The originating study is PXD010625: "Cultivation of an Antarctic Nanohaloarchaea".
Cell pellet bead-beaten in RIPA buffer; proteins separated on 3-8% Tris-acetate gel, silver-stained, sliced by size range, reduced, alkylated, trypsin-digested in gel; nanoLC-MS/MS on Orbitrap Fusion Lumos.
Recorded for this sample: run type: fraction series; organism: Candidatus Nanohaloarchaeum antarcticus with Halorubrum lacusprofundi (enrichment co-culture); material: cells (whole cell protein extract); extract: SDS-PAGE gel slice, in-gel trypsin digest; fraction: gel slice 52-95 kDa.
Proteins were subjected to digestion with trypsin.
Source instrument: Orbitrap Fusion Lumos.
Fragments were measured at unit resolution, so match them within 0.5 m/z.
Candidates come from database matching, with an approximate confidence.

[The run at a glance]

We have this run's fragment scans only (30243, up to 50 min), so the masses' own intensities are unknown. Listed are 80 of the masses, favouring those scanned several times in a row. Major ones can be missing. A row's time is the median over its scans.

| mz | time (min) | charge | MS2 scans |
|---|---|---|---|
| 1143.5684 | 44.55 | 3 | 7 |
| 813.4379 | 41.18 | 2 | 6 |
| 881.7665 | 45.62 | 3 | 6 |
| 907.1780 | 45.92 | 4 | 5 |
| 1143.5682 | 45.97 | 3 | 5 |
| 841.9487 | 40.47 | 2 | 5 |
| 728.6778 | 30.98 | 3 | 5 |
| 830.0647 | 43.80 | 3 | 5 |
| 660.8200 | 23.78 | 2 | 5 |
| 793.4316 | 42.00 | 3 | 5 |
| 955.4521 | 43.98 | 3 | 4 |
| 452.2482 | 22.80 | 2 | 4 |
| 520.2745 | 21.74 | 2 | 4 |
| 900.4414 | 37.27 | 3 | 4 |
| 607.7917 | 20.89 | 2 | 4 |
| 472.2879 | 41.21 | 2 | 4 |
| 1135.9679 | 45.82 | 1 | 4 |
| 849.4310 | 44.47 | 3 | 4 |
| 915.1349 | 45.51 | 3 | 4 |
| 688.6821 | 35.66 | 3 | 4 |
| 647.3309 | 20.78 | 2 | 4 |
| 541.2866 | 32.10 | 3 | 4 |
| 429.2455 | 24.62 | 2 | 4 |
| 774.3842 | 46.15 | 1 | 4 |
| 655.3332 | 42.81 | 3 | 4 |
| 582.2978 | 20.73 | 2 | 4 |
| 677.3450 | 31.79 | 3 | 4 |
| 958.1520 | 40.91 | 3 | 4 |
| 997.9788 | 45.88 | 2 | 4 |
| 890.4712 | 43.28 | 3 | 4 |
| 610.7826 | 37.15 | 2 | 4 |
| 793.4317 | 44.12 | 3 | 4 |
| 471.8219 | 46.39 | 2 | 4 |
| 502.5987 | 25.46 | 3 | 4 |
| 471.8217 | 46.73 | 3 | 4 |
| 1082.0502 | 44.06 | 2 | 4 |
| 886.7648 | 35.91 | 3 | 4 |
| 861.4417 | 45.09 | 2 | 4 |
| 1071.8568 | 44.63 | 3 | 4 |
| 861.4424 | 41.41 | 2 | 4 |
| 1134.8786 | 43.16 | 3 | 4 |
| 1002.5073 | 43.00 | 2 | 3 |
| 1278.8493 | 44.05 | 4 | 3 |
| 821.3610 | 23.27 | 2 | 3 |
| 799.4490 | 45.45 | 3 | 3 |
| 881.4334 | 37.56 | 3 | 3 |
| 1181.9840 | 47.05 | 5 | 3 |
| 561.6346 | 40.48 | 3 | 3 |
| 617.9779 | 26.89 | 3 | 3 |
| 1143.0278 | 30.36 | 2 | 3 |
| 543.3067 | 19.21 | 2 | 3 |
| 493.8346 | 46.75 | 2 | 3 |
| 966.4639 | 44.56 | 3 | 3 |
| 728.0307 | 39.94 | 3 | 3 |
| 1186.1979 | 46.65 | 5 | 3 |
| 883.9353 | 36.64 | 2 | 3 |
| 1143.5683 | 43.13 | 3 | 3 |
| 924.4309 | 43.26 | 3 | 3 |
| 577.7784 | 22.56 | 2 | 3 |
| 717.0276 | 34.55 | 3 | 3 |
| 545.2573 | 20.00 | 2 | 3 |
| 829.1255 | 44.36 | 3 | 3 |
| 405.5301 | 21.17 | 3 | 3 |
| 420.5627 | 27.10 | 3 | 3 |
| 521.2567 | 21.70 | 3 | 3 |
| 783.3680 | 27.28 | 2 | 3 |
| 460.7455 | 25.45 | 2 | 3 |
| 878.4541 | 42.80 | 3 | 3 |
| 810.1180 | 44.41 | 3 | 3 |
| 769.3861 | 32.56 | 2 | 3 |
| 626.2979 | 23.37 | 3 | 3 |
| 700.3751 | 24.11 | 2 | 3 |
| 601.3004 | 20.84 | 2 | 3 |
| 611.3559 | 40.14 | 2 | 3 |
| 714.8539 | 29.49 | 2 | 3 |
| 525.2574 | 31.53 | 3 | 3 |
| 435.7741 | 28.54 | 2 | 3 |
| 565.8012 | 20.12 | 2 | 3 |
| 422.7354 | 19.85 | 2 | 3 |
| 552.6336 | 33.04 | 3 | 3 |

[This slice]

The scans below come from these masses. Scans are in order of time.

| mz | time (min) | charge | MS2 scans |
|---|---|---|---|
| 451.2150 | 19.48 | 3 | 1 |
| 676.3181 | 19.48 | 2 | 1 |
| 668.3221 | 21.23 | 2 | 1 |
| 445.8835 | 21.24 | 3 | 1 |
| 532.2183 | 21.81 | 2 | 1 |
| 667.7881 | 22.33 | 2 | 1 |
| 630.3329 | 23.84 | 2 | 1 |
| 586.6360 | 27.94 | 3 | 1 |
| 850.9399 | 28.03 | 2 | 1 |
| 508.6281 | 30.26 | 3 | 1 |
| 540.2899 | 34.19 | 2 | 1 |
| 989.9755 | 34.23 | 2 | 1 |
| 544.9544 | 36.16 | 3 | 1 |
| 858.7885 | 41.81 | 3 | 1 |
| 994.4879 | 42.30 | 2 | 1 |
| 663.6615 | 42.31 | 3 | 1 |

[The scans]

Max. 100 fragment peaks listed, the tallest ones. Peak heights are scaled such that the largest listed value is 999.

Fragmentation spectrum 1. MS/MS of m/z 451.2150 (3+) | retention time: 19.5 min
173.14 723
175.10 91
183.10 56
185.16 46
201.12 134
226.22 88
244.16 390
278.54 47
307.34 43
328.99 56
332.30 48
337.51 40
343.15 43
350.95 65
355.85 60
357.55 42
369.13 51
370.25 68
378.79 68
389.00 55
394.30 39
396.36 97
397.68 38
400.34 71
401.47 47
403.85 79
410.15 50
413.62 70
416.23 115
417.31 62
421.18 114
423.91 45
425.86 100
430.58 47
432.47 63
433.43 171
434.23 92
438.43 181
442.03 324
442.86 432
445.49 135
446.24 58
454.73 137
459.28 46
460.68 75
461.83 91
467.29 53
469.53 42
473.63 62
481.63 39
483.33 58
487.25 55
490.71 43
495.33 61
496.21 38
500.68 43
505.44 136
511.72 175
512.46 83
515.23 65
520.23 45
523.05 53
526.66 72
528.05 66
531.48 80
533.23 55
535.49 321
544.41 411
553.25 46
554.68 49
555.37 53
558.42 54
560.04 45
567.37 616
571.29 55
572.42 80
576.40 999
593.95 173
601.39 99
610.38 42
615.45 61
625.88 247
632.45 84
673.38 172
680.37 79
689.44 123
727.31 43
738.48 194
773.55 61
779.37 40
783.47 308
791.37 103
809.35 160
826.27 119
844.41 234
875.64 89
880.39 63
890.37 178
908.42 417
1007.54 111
Annotation:
- 244.16: y2 +PK
- 343.15: y3 +V
- 601.39: y5 +EE
- 738.48: y6 +H
- 438.43: y7 2+ +H
- 511.72: y8 2+ +M[Oxidation]
- 576.40: y9 2+ +E
- 625.88: y10 2+ +V
- 201.12: b2 +TV
- 880.39: b7
- 505.44: b8 2+ +E
- 226.22: y2-H2O
- 567.37: y9-H2O 2+
- 173.14: a2
- 445.49: precursor-H2O 3+
First choice: TVEM[Oxidation]HHEEVPK
Probability: 0.99
Alternative assignments: none

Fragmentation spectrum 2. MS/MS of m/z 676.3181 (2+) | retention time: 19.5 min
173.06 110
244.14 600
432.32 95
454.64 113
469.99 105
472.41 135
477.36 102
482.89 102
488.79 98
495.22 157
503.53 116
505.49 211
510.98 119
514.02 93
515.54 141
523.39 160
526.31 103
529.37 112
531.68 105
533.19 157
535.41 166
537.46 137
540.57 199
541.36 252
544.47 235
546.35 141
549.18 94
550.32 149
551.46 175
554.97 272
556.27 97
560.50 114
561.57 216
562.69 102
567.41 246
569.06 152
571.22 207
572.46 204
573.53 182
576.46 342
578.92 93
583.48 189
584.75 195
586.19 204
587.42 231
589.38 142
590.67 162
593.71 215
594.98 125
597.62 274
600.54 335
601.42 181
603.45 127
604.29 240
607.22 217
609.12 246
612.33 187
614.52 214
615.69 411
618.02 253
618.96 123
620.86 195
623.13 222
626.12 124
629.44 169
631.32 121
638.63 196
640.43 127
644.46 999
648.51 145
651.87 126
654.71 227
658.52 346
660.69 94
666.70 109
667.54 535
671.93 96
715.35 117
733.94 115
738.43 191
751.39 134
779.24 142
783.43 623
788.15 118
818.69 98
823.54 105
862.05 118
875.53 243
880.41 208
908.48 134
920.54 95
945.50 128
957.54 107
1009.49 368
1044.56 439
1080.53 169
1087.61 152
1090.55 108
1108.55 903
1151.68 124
Same neutral mass as scan 1, in a different charge state and at about the same time. Recurring here: scan 1's b7, y2, y6 and y9 2+.
Annotation:
- 244.14: y2 +PK
- 472.41: y4 +EV
- 738.43: y6 +HE
- 875.53: y7 +H
- 1151.68: y9 +EM[Oxidation]
- 576.46: y9 2+
- 477.36: b4
- 751.39: b6 +HH
- 880.41: b7 +E
- 1009.49: b8 +E
- 1108.55: b9 +V
- 1090.55: b9-H2O
- 173.06: a2
- 667.54: precursor-H2O 2+
First choice: TVEM[Oxidation]HHEEVPK
Probability: 0.98
Alternative assignments: none

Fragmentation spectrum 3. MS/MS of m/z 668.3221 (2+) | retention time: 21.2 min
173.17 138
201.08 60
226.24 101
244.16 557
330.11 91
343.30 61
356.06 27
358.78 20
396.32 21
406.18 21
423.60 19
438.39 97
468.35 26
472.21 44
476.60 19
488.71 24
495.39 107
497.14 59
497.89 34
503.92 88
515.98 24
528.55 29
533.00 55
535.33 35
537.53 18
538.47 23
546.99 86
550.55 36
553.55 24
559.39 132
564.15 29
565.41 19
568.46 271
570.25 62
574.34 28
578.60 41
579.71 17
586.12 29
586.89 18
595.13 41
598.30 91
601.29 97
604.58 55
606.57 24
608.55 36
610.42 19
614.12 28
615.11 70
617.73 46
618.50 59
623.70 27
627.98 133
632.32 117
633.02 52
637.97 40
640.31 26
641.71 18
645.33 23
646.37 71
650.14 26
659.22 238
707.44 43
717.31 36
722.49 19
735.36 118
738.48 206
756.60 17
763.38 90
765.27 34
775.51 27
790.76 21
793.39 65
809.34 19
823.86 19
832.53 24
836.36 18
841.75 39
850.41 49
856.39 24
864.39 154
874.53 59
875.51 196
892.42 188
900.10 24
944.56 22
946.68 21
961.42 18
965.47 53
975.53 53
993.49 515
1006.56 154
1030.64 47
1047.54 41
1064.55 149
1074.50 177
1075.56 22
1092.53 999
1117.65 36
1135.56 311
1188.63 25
Relative to scan 2, this peptide measures about 15.99 Da lighter. Shared peaks include that scan's y2, y6 and y7. Moved by the same mass: that scan's b6 to 735.36, b7 to 864.39, b8 to 993.49, b9 to 1092.53, y9 to 1135.56.
Annotation:
- 244.16: y2 +PK
- 343.30: y3 +V
- 601.29: y5 +EE
- 738.48: y6 +H
- 875.51: y7 +H
- 438.39: y7 2+
- 1006.56: y8 +M
- 503.92: y8 2+
- 1135.56: y9 +E
- 568.46: y9 2+
- 201.08: b2 +TV
- 330.11: b3 +E
- 598.30: b5 +MH
- 735.36: b6 +H
- 864.39: b7 +E
- 993.49: b8 +E
- 1092.53: b9 +V
- 546.99: b9 2+
- 226.24: y2-H2O
- 1117.65: y9-H2O
- 559.39: y9-H2O 2+
- 717.31: b6-H2O
- 975.53: b8-H2O
- 1074.50: b9-H2O
- 173.17: a2
- 965.47: a8
- 1064.55: a9
- 659.22: precursor-H2O 2+
- 1075.56: b9-H2O isotope
First choice: TVEMHHEEVPK
Probability: 0.99
Alternative assignments: none

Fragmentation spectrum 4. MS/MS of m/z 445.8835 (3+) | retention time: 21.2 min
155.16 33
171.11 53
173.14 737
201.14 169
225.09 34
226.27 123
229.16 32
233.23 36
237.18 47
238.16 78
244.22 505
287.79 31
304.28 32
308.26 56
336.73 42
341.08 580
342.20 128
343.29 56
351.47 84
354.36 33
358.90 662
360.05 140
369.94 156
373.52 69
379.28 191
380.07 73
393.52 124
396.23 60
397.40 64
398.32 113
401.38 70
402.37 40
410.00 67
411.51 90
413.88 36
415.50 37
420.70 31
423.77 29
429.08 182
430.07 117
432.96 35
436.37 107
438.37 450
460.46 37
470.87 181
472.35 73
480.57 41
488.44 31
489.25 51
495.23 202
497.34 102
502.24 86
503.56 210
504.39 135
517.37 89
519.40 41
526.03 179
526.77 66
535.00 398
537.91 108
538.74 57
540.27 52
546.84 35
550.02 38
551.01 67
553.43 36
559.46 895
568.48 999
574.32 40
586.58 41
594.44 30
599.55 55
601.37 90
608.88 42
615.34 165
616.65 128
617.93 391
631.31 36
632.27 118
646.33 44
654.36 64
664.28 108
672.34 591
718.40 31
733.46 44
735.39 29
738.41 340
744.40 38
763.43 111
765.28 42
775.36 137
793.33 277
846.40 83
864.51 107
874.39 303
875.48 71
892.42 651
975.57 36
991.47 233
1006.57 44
The same neutral mass as scan 3, at another charge and at about the same time. The peaks in common include that scan's b7, b9 2+, y2, y5, y6, y7 2+, y8 and y9 2+.
Annotation:
- 244.22: y2 +PK
- 472.35: y4 +EV
- 601.37: y5 +E
- 738.41: y6 +H
- 369.94: y6 2+
- 438.37: y7 2+ +H
- 1006.57: y8 +M
- 568.48: y9 2+ +E
- 379.28: y9 3+
- 617.93: y10 2+ +V
- 201.14: b2 +TV
- 735.39: b6
- 864.51: b7 +E
- 497.34: b8 2+ +E
- 546.84: b9 2+ +V
- 226.27: y2-H2O
- 846.40: b7-H2O
- 537.91: b9-H2O 2+
- 173.14: a2
First choice: TVEMHHEEVPK
Probability: 0.99
Alternative assignments: none

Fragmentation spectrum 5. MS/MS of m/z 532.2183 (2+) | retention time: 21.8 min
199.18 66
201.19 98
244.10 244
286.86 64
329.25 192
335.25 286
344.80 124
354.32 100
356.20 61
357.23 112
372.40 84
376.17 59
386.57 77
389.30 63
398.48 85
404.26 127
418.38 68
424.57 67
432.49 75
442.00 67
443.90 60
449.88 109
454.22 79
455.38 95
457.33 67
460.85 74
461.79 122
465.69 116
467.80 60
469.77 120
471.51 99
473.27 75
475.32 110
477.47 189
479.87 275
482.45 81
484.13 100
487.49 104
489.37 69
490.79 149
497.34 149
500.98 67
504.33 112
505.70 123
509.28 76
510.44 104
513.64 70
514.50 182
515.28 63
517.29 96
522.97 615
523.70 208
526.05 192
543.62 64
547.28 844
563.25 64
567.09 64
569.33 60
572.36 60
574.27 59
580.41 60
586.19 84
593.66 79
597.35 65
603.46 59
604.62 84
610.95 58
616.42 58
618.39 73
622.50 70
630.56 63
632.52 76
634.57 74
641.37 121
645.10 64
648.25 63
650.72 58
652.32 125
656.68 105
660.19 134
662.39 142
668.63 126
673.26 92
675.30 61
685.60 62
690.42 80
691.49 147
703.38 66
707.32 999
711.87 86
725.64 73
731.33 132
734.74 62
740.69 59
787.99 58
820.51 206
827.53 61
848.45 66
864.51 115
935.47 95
Annotation:
- 335.25: y2 +C[Carbamidomethyl]R
- 547.28: y4 +PD
- 707.32: y5 +C[Carbamidomethyl]
- 354.32: y5 2+
- 820.51: y6 +I
- 935.47: y7 +D
- 244.10: b3 +AGD
- 357.23: b4 +I
- 517.29: b5 +C[Carbamidomethyl]
- 329.25: a4
- 522.97: precursor-H2O 2+
First choice: AGDIC[Carbamidomethyl]PDC[Carbamidomethyl]R
Probability: 0.99
Alternative assignments: none

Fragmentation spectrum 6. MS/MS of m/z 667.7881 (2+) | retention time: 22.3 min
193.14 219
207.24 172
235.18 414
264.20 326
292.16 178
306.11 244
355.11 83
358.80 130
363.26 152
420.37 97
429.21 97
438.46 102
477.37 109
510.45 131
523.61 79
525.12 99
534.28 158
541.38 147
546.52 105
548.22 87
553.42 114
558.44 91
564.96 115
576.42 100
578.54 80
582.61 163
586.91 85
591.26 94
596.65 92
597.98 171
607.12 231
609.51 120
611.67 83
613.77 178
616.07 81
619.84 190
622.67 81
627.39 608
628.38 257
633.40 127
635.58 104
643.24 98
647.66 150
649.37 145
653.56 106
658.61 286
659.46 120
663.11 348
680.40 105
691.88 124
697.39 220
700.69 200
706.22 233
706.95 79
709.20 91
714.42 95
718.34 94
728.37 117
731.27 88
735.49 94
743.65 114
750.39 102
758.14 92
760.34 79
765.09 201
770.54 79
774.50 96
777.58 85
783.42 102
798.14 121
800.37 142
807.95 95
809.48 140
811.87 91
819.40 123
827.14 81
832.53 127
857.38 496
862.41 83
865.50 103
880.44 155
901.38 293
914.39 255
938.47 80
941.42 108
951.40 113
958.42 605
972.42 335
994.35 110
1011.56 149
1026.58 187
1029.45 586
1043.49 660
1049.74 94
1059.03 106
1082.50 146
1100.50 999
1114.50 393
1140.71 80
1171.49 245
Annotation: nothing assigned
First choice: no peptide assigned

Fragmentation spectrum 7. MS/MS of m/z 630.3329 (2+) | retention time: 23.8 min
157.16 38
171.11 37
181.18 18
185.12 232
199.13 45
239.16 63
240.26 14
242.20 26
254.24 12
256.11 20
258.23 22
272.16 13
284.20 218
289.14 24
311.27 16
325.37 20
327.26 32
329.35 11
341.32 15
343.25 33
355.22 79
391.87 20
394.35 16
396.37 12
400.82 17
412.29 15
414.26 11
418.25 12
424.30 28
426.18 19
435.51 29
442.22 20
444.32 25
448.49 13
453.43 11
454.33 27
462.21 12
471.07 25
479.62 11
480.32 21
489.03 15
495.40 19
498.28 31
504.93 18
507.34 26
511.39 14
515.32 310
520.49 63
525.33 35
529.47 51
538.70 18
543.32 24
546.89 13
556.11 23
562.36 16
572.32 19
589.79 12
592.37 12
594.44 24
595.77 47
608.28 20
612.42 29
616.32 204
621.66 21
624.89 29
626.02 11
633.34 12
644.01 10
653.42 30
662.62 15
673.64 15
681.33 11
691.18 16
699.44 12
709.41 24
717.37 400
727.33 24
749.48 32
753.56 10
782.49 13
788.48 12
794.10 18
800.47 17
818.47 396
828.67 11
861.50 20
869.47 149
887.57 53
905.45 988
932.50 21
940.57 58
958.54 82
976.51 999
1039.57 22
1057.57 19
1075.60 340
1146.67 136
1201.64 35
Annotation:
- 289.14: y3 +GGR
- 515.32: y5 +PE
- 616.32: y6 +T
- 717.37: y7 +T
- 818.47: y8 +T
- 905.45: y9 +S
- 976.51: y10 +A
- 1075.60: y11 +V
- 1146.67: y12 +A
- 185.12: b2 +IA
- 284.20: b3 +V
- 355.22: b4 +A
- 442.22: b5 +S
- 543.32: b6 +T
- 498.28: y5-NH3
- 958.54: y10-H2O
- 424.30: b5-H2O
- 525.33: b6-H2O
- 727.33: b8-H2O
- 327.26: a4
First choice: IAVASTTTPEGGR
Probability: 0.99
Alternative assignments: none

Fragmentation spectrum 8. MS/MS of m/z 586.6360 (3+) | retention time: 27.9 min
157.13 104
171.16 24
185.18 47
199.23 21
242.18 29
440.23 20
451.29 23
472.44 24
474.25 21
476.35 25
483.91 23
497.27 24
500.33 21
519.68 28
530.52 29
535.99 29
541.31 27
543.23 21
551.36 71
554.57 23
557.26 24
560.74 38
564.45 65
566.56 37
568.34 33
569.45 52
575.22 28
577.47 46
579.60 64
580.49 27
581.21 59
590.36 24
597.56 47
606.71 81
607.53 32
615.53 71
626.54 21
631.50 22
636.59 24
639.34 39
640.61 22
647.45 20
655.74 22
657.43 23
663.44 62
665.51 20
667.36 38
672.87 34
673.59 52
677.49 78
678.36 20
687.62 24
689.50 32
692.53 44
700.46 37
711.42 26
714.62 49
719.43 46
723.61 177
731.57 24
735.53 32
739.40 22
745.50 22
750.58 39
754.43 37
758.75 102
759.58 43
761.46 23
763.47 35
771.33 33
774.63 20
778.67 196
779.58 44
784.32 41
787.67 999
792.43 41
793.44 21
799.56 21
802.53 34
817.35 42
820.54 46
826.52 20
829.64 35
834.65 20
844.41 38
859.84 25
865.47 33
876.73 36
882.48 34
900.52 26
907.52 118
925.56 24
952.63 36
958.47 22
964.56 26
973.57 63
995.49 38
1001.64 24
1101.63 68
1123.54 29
Annotation:
- 451.29: y3 +LYR
- 692.53: y5 +LQ
- 820.54: y6 +Q
- 907.52: y7 +S
- 1101.63: y8 +H[Carbamidomethyl]
- 551.36: y8 2+
- 723.61: y11 2+ +TDQ
- 758.75: y12 2+ +A
- 787.67: y13 2+ +G
- 185.18: b2 +AL
- 242.18: b3 +G
- 657.43: b7
- 778.67: y13-H2O 2+
- 606.71: y9-H2O 2+ or y9-NH3 2+
First choice: ALGATDQH[Carbamidomethyl]SQLQLYR
Probability: 0.75
Alternative assignments: none

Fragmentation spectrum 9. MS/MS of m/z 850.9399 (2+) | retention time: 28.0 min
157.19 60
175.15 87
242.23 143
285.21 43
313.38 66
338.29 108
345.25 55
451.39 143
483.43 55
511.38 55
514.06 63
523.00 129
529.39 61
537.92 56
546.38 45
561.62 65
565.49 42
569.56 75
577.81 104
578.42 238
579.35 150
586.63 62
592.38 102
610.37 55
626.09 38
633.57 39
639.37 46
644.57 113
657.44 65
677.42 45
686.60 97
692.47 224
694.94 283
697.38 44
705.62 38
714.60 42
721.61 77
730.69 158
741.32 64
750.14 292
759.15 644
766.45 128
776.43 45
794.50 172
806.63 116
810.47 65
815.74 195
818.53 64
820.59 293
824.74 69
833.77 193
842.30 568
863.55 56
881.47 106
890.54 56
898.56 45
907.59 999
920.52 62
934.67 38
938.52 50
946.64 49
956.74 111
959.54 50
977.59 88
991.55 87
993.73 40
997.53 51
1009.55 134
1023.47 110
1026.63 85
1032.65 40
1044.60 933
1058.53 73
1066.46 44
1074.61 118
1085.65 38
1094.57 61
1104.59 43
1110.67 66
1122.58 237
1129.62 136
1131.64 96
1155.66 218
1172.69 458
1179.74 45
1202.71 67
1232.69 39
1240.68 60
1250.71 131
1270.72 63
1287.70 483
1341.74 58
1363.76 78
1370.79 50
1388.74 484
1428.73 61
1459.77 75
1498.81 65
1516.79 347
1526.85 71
Annotation:
- 175.15: y1 +R
- 338.29: y2 +Y
- 451.39: y3 +L
- 579.35: y4 +Q
- 692.47: y5 +L
- 820.59: y6 +Q
- 907.59: y7 +S
- 1044.60: y8 +H
- 523.00: y8 2+
- 1172.69: y9 +Q
- 1287.70: y10 +D
- 644.57: y10 2+
- 1388.74: y11 +T
- 694.94: y11 2+
- 1459.77: y12 +A
- 730.69: y12 2+
- 1516.79: y13 +G
- 759.15: y13 2+
- 815.74: y14 2+ +L
- 242.23: b3 +ALG
- 313.38: b4 +A
- 529.39: b6 +TD
- 657.44: b7 +Q
- 794.50: b8 +H
- 881.47: b9 +S
- 1009.55: b10 +Q
- 1122.58: b11 +L
- 1250.71: b12 +Q
- 1363.76: b13 +L
- 1526.85: b14 +Y
- 890.54: y7-NH3
- 1026.63: y8-H2O
- 1155.66: y9-NH3
- 1270.72: y10-NH3
- 1370.79: y11-H2O
- 750.14: y13-H2O 2+
- 806.63: y14-H2O 2+
- 511.38: b6-H2O
- 639.37: b7-H2O
- 776.43: b8-H2O
- 863.55: b9-H2O
- 991.55: b10-H2O
- 1104.59: b11-H2O
- 1232.69: b12-H2O
- 285.21: a4
- 766.45: a8
- 842.30: precursor-H2O 2+
First choice: ALGATDQHSQLQLYR
Probability: 0.99
Alternative assignments: none

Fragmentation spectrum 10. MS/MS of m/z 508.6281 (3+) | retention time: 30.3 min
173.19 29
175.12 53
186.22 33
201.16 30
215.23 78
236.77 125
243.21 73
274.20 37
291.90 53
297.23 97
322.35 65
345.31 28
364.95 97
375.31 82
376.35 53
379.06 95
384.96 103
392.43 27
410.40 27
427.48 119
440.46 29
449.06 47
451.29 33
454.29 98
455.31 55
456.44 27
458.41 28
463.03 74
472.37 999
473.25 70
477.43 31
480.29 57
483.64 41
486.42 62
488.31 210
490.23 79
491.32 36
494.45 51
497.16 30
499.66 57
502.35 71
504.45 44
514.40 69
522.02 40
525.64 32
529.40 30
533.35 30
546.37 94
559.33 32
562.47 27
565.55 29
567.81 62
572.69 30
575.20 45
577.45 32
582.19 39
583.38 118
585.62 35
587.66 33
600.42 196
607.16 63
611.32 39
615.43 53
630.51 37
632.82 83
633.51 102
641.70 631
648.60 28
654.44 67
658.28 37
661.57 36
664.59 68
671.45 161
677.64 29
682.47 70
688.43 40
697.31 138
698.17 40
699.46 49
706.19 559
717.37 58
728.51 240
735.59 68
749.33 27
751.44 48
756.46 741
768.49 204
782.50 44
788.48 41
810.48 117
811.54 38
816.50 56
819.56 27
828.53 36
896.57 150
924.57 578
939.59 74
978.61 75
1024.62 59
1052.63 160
Annotation:
- 175.12: y1 +R
- 274.20: y2 +V
- 375.31: y3 +T
- 472.37: y4 +P
- 236.77: y4 2+
- 600.42: y5 +Q
- 671.45: y6 +A
- 768.49: y7 +P
- 384.96: y7 2+
- 978.61: y9 +PI
- 641.70: y11 2+ +FR
- 706.19: y12 2+ +E
- 243.21: b2 +IE
- 546.37: b4 +FR
- 756.46: b6 +PI
- 427.48: b7 2+ +P
- 924.57: b8 +A
- 1052.63: b9 +Q
- 583.38: y5-NH3
- 215.23: a2
- 379.06: b6 2+ or y10 3+
- 473.25: y4 isotope
First choice: IEFRPIPAQPTVR
Probability: 0.99
Alternative assignments: none

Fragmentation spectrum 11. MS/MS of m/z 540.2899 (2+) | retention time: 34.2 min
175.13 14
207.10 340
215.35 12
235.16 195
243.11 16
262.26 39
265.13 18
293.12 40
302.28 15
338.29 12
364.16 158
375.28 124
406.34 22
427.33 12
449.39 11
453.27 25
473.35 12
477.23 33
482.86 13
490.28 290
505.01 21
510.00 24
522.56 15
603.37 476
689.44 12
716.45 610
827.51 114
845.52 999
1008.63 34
Annotation:
- 175.13: y1 +R
- 262.26: y2 +S
- 375.28: y3 +L
- 490.28: y4 +D
- 603.37: y5 +L
- 716.45: y6 +L
- 845.52: y7 +E
- 1008.63: y8 +Y
- 505.01: y8 2+
- 235.16: b2 +AY
- 364.16: b3 +E
- 477.23: b4 +L
- 293.12: y5-H2O 2+
- 827.51: y7-H2O
- 207.10: a2
First choice: AYELLDLSR
Probability: 0.99
Alternative assignments: none

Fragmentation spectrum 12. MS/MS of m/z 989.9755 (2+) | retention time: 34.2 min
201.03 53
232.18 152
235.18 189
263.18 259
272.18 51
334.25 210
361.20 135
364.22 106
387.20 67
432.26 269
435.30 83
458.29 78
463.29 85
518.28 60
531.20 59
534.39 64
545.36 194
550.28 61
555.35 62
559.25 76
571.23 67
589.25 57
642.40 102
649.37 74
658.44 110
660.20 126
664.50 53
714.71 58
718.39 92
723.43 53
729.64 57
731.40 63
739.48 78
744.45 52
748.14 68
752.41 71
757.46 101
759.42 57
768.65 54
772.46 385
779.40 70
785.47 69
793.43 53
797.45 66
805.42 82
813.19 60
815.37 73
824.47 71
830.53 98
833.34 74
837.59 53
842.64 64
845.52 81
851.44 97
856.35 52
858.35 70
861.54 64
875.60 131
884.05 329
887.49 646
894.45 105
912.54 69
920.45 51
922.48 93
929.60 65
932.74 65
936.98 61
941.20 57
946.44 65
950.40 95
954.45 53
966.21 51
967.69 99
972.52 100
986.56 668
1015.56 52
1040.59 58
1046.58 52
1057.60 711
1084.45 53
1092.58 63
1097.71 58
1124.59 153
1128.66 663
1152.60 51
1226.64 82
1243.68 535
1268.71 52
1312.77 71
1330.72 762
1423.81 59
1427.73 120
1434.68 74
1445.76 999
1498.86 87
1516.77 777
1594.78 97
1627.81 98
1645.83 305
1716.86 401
Annotation:
- 232.18: y2 +GR
- 361.20: y3 +E
- 432.26: y4 +A
- 545.36: y5 +L
- 658.44: y6 +L
- 772.46: y7 +N
- 887.49: y8 +D
- 986.56: y9 +V
- 1057.60: y10 +A
- 1128.66: y11 +A
- 1243.68: y12 +D
- 1330.72: y13 +S
- 1445.76: y14 +D
- 723.43: y14 2+
- 1516.77: y15 +A
- 1645.83: y16 +E
- 1716.86: y17 +A
- 263.18: b2 +VY
- 334.25: b3 +A
- 463.29: b4 +E
- 534.39: b5 +A
- 649.37: b6 +D
- 851.44: b8 +SD
- 922.48: b9 +A
- 1092.58: b11 +AV
- 1434.68: b14 +DNL
- 1040.59: y10-NH3
- 1226.64: y12-NH3
- 1312.77: y13-H2O
- 1427.73: y14-H2O
- 1627.81: y16-H2O
- 718.39: b7-H2O
- 833.34: b8-H2O
- 235.18: a2
- 435.30: a4
- 894.45: a9
First choice: VYAEADSDAAVDNLLAEGR
Probability: 0.99
Alternative assignments: none

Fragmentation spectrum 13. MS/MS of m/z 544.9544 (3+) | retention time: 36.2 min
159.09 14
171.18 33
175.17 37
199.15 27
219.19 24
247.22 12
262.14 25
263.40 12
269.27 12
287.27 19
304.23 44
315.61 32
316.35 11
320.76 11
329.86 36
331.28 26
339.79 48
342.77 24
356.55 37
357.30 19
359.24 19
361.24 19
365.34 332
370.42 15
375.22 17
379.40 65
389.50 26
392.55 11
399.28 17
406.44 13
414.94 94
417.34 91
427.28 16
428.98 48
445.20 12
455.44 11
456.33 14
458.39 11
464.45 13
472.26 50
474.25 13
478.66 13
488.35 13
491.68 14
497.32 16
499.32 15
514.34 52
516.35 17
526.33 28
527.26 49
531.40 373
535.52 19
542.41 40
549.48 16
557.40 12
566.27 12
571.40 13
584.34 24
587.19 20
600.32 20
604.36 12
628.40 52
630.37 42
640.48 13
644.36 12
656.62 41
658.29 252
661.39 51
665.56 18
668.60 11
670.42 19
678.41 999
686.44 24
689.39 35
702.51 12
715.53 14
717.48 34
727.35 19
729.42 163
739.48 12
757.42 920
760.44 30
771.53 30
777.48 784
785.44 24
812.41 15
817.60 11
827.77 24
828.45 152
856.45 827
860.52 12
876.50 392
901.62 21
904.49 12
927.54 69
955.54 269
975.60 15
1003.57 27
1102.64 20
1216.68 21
Annotation:
- 175.17: y1 +R
- 304.23: y2 +E
- 417.34: y3 +I
- 531.40: y4 +N
- 678.41: y5 +F
- 339.79: y5 2+
- 777.48: y6 +V
- 389.50: y6 2+
- 876.50: y7 +V
- 472.26: b4
- 658.29: b5 +W
- 329.86: b5 2+
- 757.42: b6 +V
- 379.40: b6 2+
- 856.45: b7 +V
- 428.98: b7 2+
- 955.54: b8 +V
- 1216.68: b10 +FN
- 514.34: y4-NH3
- 661.39: y5-NH3
- 760.44: y6-NH3
- 828.45: a7
- 729.42: a6 or b12 2+
First choice: AERDWVVVFNIER
Probability: 0.99
Alternative assignments: none

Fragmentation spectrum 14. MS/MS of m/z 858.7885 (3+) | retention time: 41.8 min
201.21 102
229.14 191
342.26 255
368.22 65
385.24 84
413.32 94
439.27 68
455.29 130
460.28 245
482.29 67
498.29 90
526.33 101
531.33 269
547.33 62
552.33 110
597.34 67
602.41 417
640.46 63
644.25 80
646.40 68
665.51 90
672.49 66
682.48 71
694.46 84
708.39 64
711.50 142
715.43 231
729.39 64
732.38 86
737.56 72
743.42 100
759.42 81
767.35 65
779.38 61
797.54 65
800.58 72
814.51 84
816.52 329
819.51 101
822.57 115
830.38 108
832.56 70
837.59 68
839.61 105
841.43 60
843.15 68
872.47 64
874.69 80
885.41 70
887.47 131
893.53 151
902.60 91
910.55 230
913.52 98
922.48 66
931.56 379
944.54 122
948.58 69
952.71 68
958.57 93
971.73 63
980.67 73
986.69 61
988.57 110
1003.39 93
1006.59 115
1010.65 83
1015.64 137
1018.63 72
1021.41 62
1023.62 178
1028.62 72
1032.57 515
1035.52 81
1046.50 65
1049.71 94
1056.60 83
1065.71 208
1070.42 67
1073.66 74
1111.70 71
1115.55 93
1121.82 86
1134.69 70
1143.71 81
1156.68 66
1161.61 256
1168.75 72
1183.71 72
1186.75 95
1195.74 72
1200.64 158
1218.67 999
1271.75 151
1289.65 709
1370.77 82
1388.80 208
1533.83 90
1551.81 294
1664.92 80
Annotation:
- 460.28: y4
- 531.33: y5 +A
- 602.41: y6 +A
- 715.43: y7 +L
- 816.52: y8 +T
- 931.56: y9 +D
- 1032.57: y10 +T
- 1161.61: y11 +E
- 1218.67: y12 +G
- 1289.65: y13 +A
- 1388.80: y14 +V
- 1551.81: y15 +Y
- 1664.92: y16 +I
- 229.14: b2 +DL
- 342.26: b3 +I
- 455.29: b4 +L
- 526.33: b5 +A
- 640.46: b6 +N
- 711.50: b7 +A
- 839.61: b9 +GA
- 910.55: b10 +A
- 1023.62: b11 +I
- 1186.75: b12 +Y
- 385.24: y3-H2O
- 913.52: y9-H2O
- 1143.71: y11-H2O
- 1370.77: y14-H2O
- 1533.83: y15-H2O
- 694.46: b7-NH3
- 893.53: b10-NH3
- 1006.59: b11-NH3
- 1168.75: b12-H2O
- 201.21: a2
- 822.57: b17 2+ or b9-NH3
- 1200.64: b25 2+ or y12-H2O
First choice: DLILANAGAAIYVAGETDTLAAGVER
Probability: 0.99
Alternative assignments: none

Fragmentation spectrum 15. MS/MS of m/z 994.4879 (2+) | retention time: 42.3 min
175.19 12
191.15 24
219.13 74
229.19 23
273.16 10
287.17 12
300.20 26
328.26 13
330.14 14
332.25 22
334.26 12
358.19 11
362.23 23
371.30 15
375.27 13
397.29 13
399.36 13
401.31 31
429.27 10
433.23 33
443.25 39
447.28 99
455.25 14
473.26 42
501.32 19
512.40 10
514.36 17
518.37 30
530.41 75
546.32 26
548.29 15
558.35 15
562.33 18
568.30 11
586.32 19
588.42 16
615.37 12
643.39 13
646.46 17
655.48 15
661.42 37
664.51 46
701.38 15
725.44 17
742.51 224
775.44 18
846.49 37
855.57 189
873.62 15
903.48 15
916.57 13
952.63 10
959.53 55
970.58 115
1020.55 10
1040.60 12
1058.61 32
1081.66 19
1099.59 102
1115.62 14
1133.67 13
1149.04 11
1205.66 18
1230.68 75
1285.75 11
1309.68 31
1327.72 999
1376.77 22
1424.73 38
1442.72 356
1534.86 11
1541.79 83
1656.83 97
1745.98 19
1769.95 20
Annotation:
- 175.19: y1 +R
- 401.31: y3 +LI
- 530.41: y4 +E
- 742.51: y6 +PD
- 855.57: y7 +I
- 970.58: y8 +D
- 1099.59: y9 +E
- 1230.68: y10 +M
- 1327.72: y11 +P
- 664.51: y11 2+
- 1442.72: y12 +D
- 1541.79: y13 +V
- 1656.83: y14 +D
- 1769.95: y15 +L
- 219.13: b2 +FA
- 332.25: b3 +L
- 447.28: b4 +D
- 546.32: b5 +V
- 661.42: b6 +D
- 1309.68: y11-H2O
- 1424.73: y12-H2O
- 191.15: a2
- 518.37: a5
First choice: FALDVDPMEDIPDELIR
Probability: 0.99
Alternative assignments: none

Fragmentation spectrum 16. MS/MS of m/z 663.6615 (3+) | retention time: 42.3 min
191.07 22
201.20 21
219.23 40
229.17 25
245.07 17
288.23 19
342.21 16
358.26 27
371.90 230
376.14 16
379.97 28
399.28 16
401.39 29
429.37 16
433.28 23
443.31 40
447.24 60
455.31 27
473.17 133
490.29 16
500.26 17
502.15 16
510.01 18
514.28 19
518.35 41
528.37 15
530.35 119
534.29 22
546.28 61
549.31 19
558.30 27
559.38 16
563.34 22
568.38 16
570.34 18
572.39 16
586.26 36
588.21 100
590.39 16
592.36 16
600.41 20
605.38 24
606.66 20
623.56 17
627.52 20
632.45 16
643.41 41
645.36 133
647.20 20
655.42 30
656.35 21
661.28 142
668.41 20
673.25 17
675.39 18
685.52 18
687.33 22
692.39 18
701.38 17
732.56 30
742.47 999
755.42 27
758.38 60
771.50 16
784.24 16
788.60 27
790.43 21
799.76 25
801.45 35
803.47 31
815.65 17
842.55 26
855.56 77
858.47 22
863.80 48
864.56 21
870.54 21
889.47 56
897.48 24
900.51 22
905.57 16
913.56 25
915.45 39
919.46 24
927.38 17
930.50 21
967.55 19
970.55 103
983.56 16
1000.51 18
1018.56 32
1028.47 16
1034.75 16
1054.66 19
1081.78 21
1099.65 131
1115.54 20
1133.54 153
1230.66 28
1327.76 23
Annotation:
- 401.39: y3 +LIR
- 530.35: y4 +E
- 645.36: y5 +D
- 742.47: y6 +P
- 371.90: y6 2+
- 855.56: y7 +I
- 970.55: y8 +D
- 1099.65: y9 +E
- 1230.66: y10 +M
- 1327.76: y11 +P
- 219.23: b2 +FA
- 447.24: b4 +LD
- 546.28: b5 +V
- 661.28: b6 +D
- 758.38: b7 +P
- 889.47: b8 +M
- 1018.56: b9 +E
- 1133.54: b10 +D
- 655.42: y11-H2O 2+
- 643.41: b6-H2O
- 558.30: b10-H2O 2+
- 191.07: a2
- 518.35: a5
First choice: FALDVDPMEDIPDELIR picked at isotope +1
Probability: 0.99
Alternative assignments: none

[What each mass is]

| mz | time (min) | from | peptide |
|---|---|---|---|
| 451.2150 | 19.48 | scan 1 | TVEM[Oxidation]HHEEVPK |
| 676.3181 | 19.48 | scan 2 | TVEM[Oxidation]HHEEVPK |
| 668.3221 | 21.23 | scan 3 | TVEMHHEEVPK |
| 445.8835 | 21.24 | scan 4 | TVEMHHEEVPK |
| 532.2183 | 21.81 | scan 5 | AGDIC[Carbamidomethyl]PDC[Carbamidomethyl]R |
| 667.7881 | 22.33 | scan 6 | unassigned |
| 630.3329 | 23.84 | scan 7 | IAVASTTTPEGGR |
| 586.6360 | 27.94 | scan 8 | ALGATDQH[Carbamidomethyl]SQLQLYR (uncertain) |
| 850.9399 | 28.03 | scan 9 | ALGATDQHSQLQLYR |
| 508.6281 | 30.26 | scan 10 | IEFRPIPAQPTVR |
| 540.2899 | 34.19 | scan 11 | AYELLDLSR |
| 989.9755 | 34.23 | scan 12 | VYAEADSDAAVDNLLAEGR |
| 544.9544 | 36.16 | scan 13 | AERDWVVVFNIER |
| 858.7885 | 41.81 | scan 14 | DLILANAGAAIYVAGETDTLAAGVER |
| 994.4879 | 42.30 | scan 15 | FALDVDPMEDIPDELIR |
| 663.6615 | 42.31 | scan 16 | FALDVDPMEDIPDELIR picked at isotope +1 |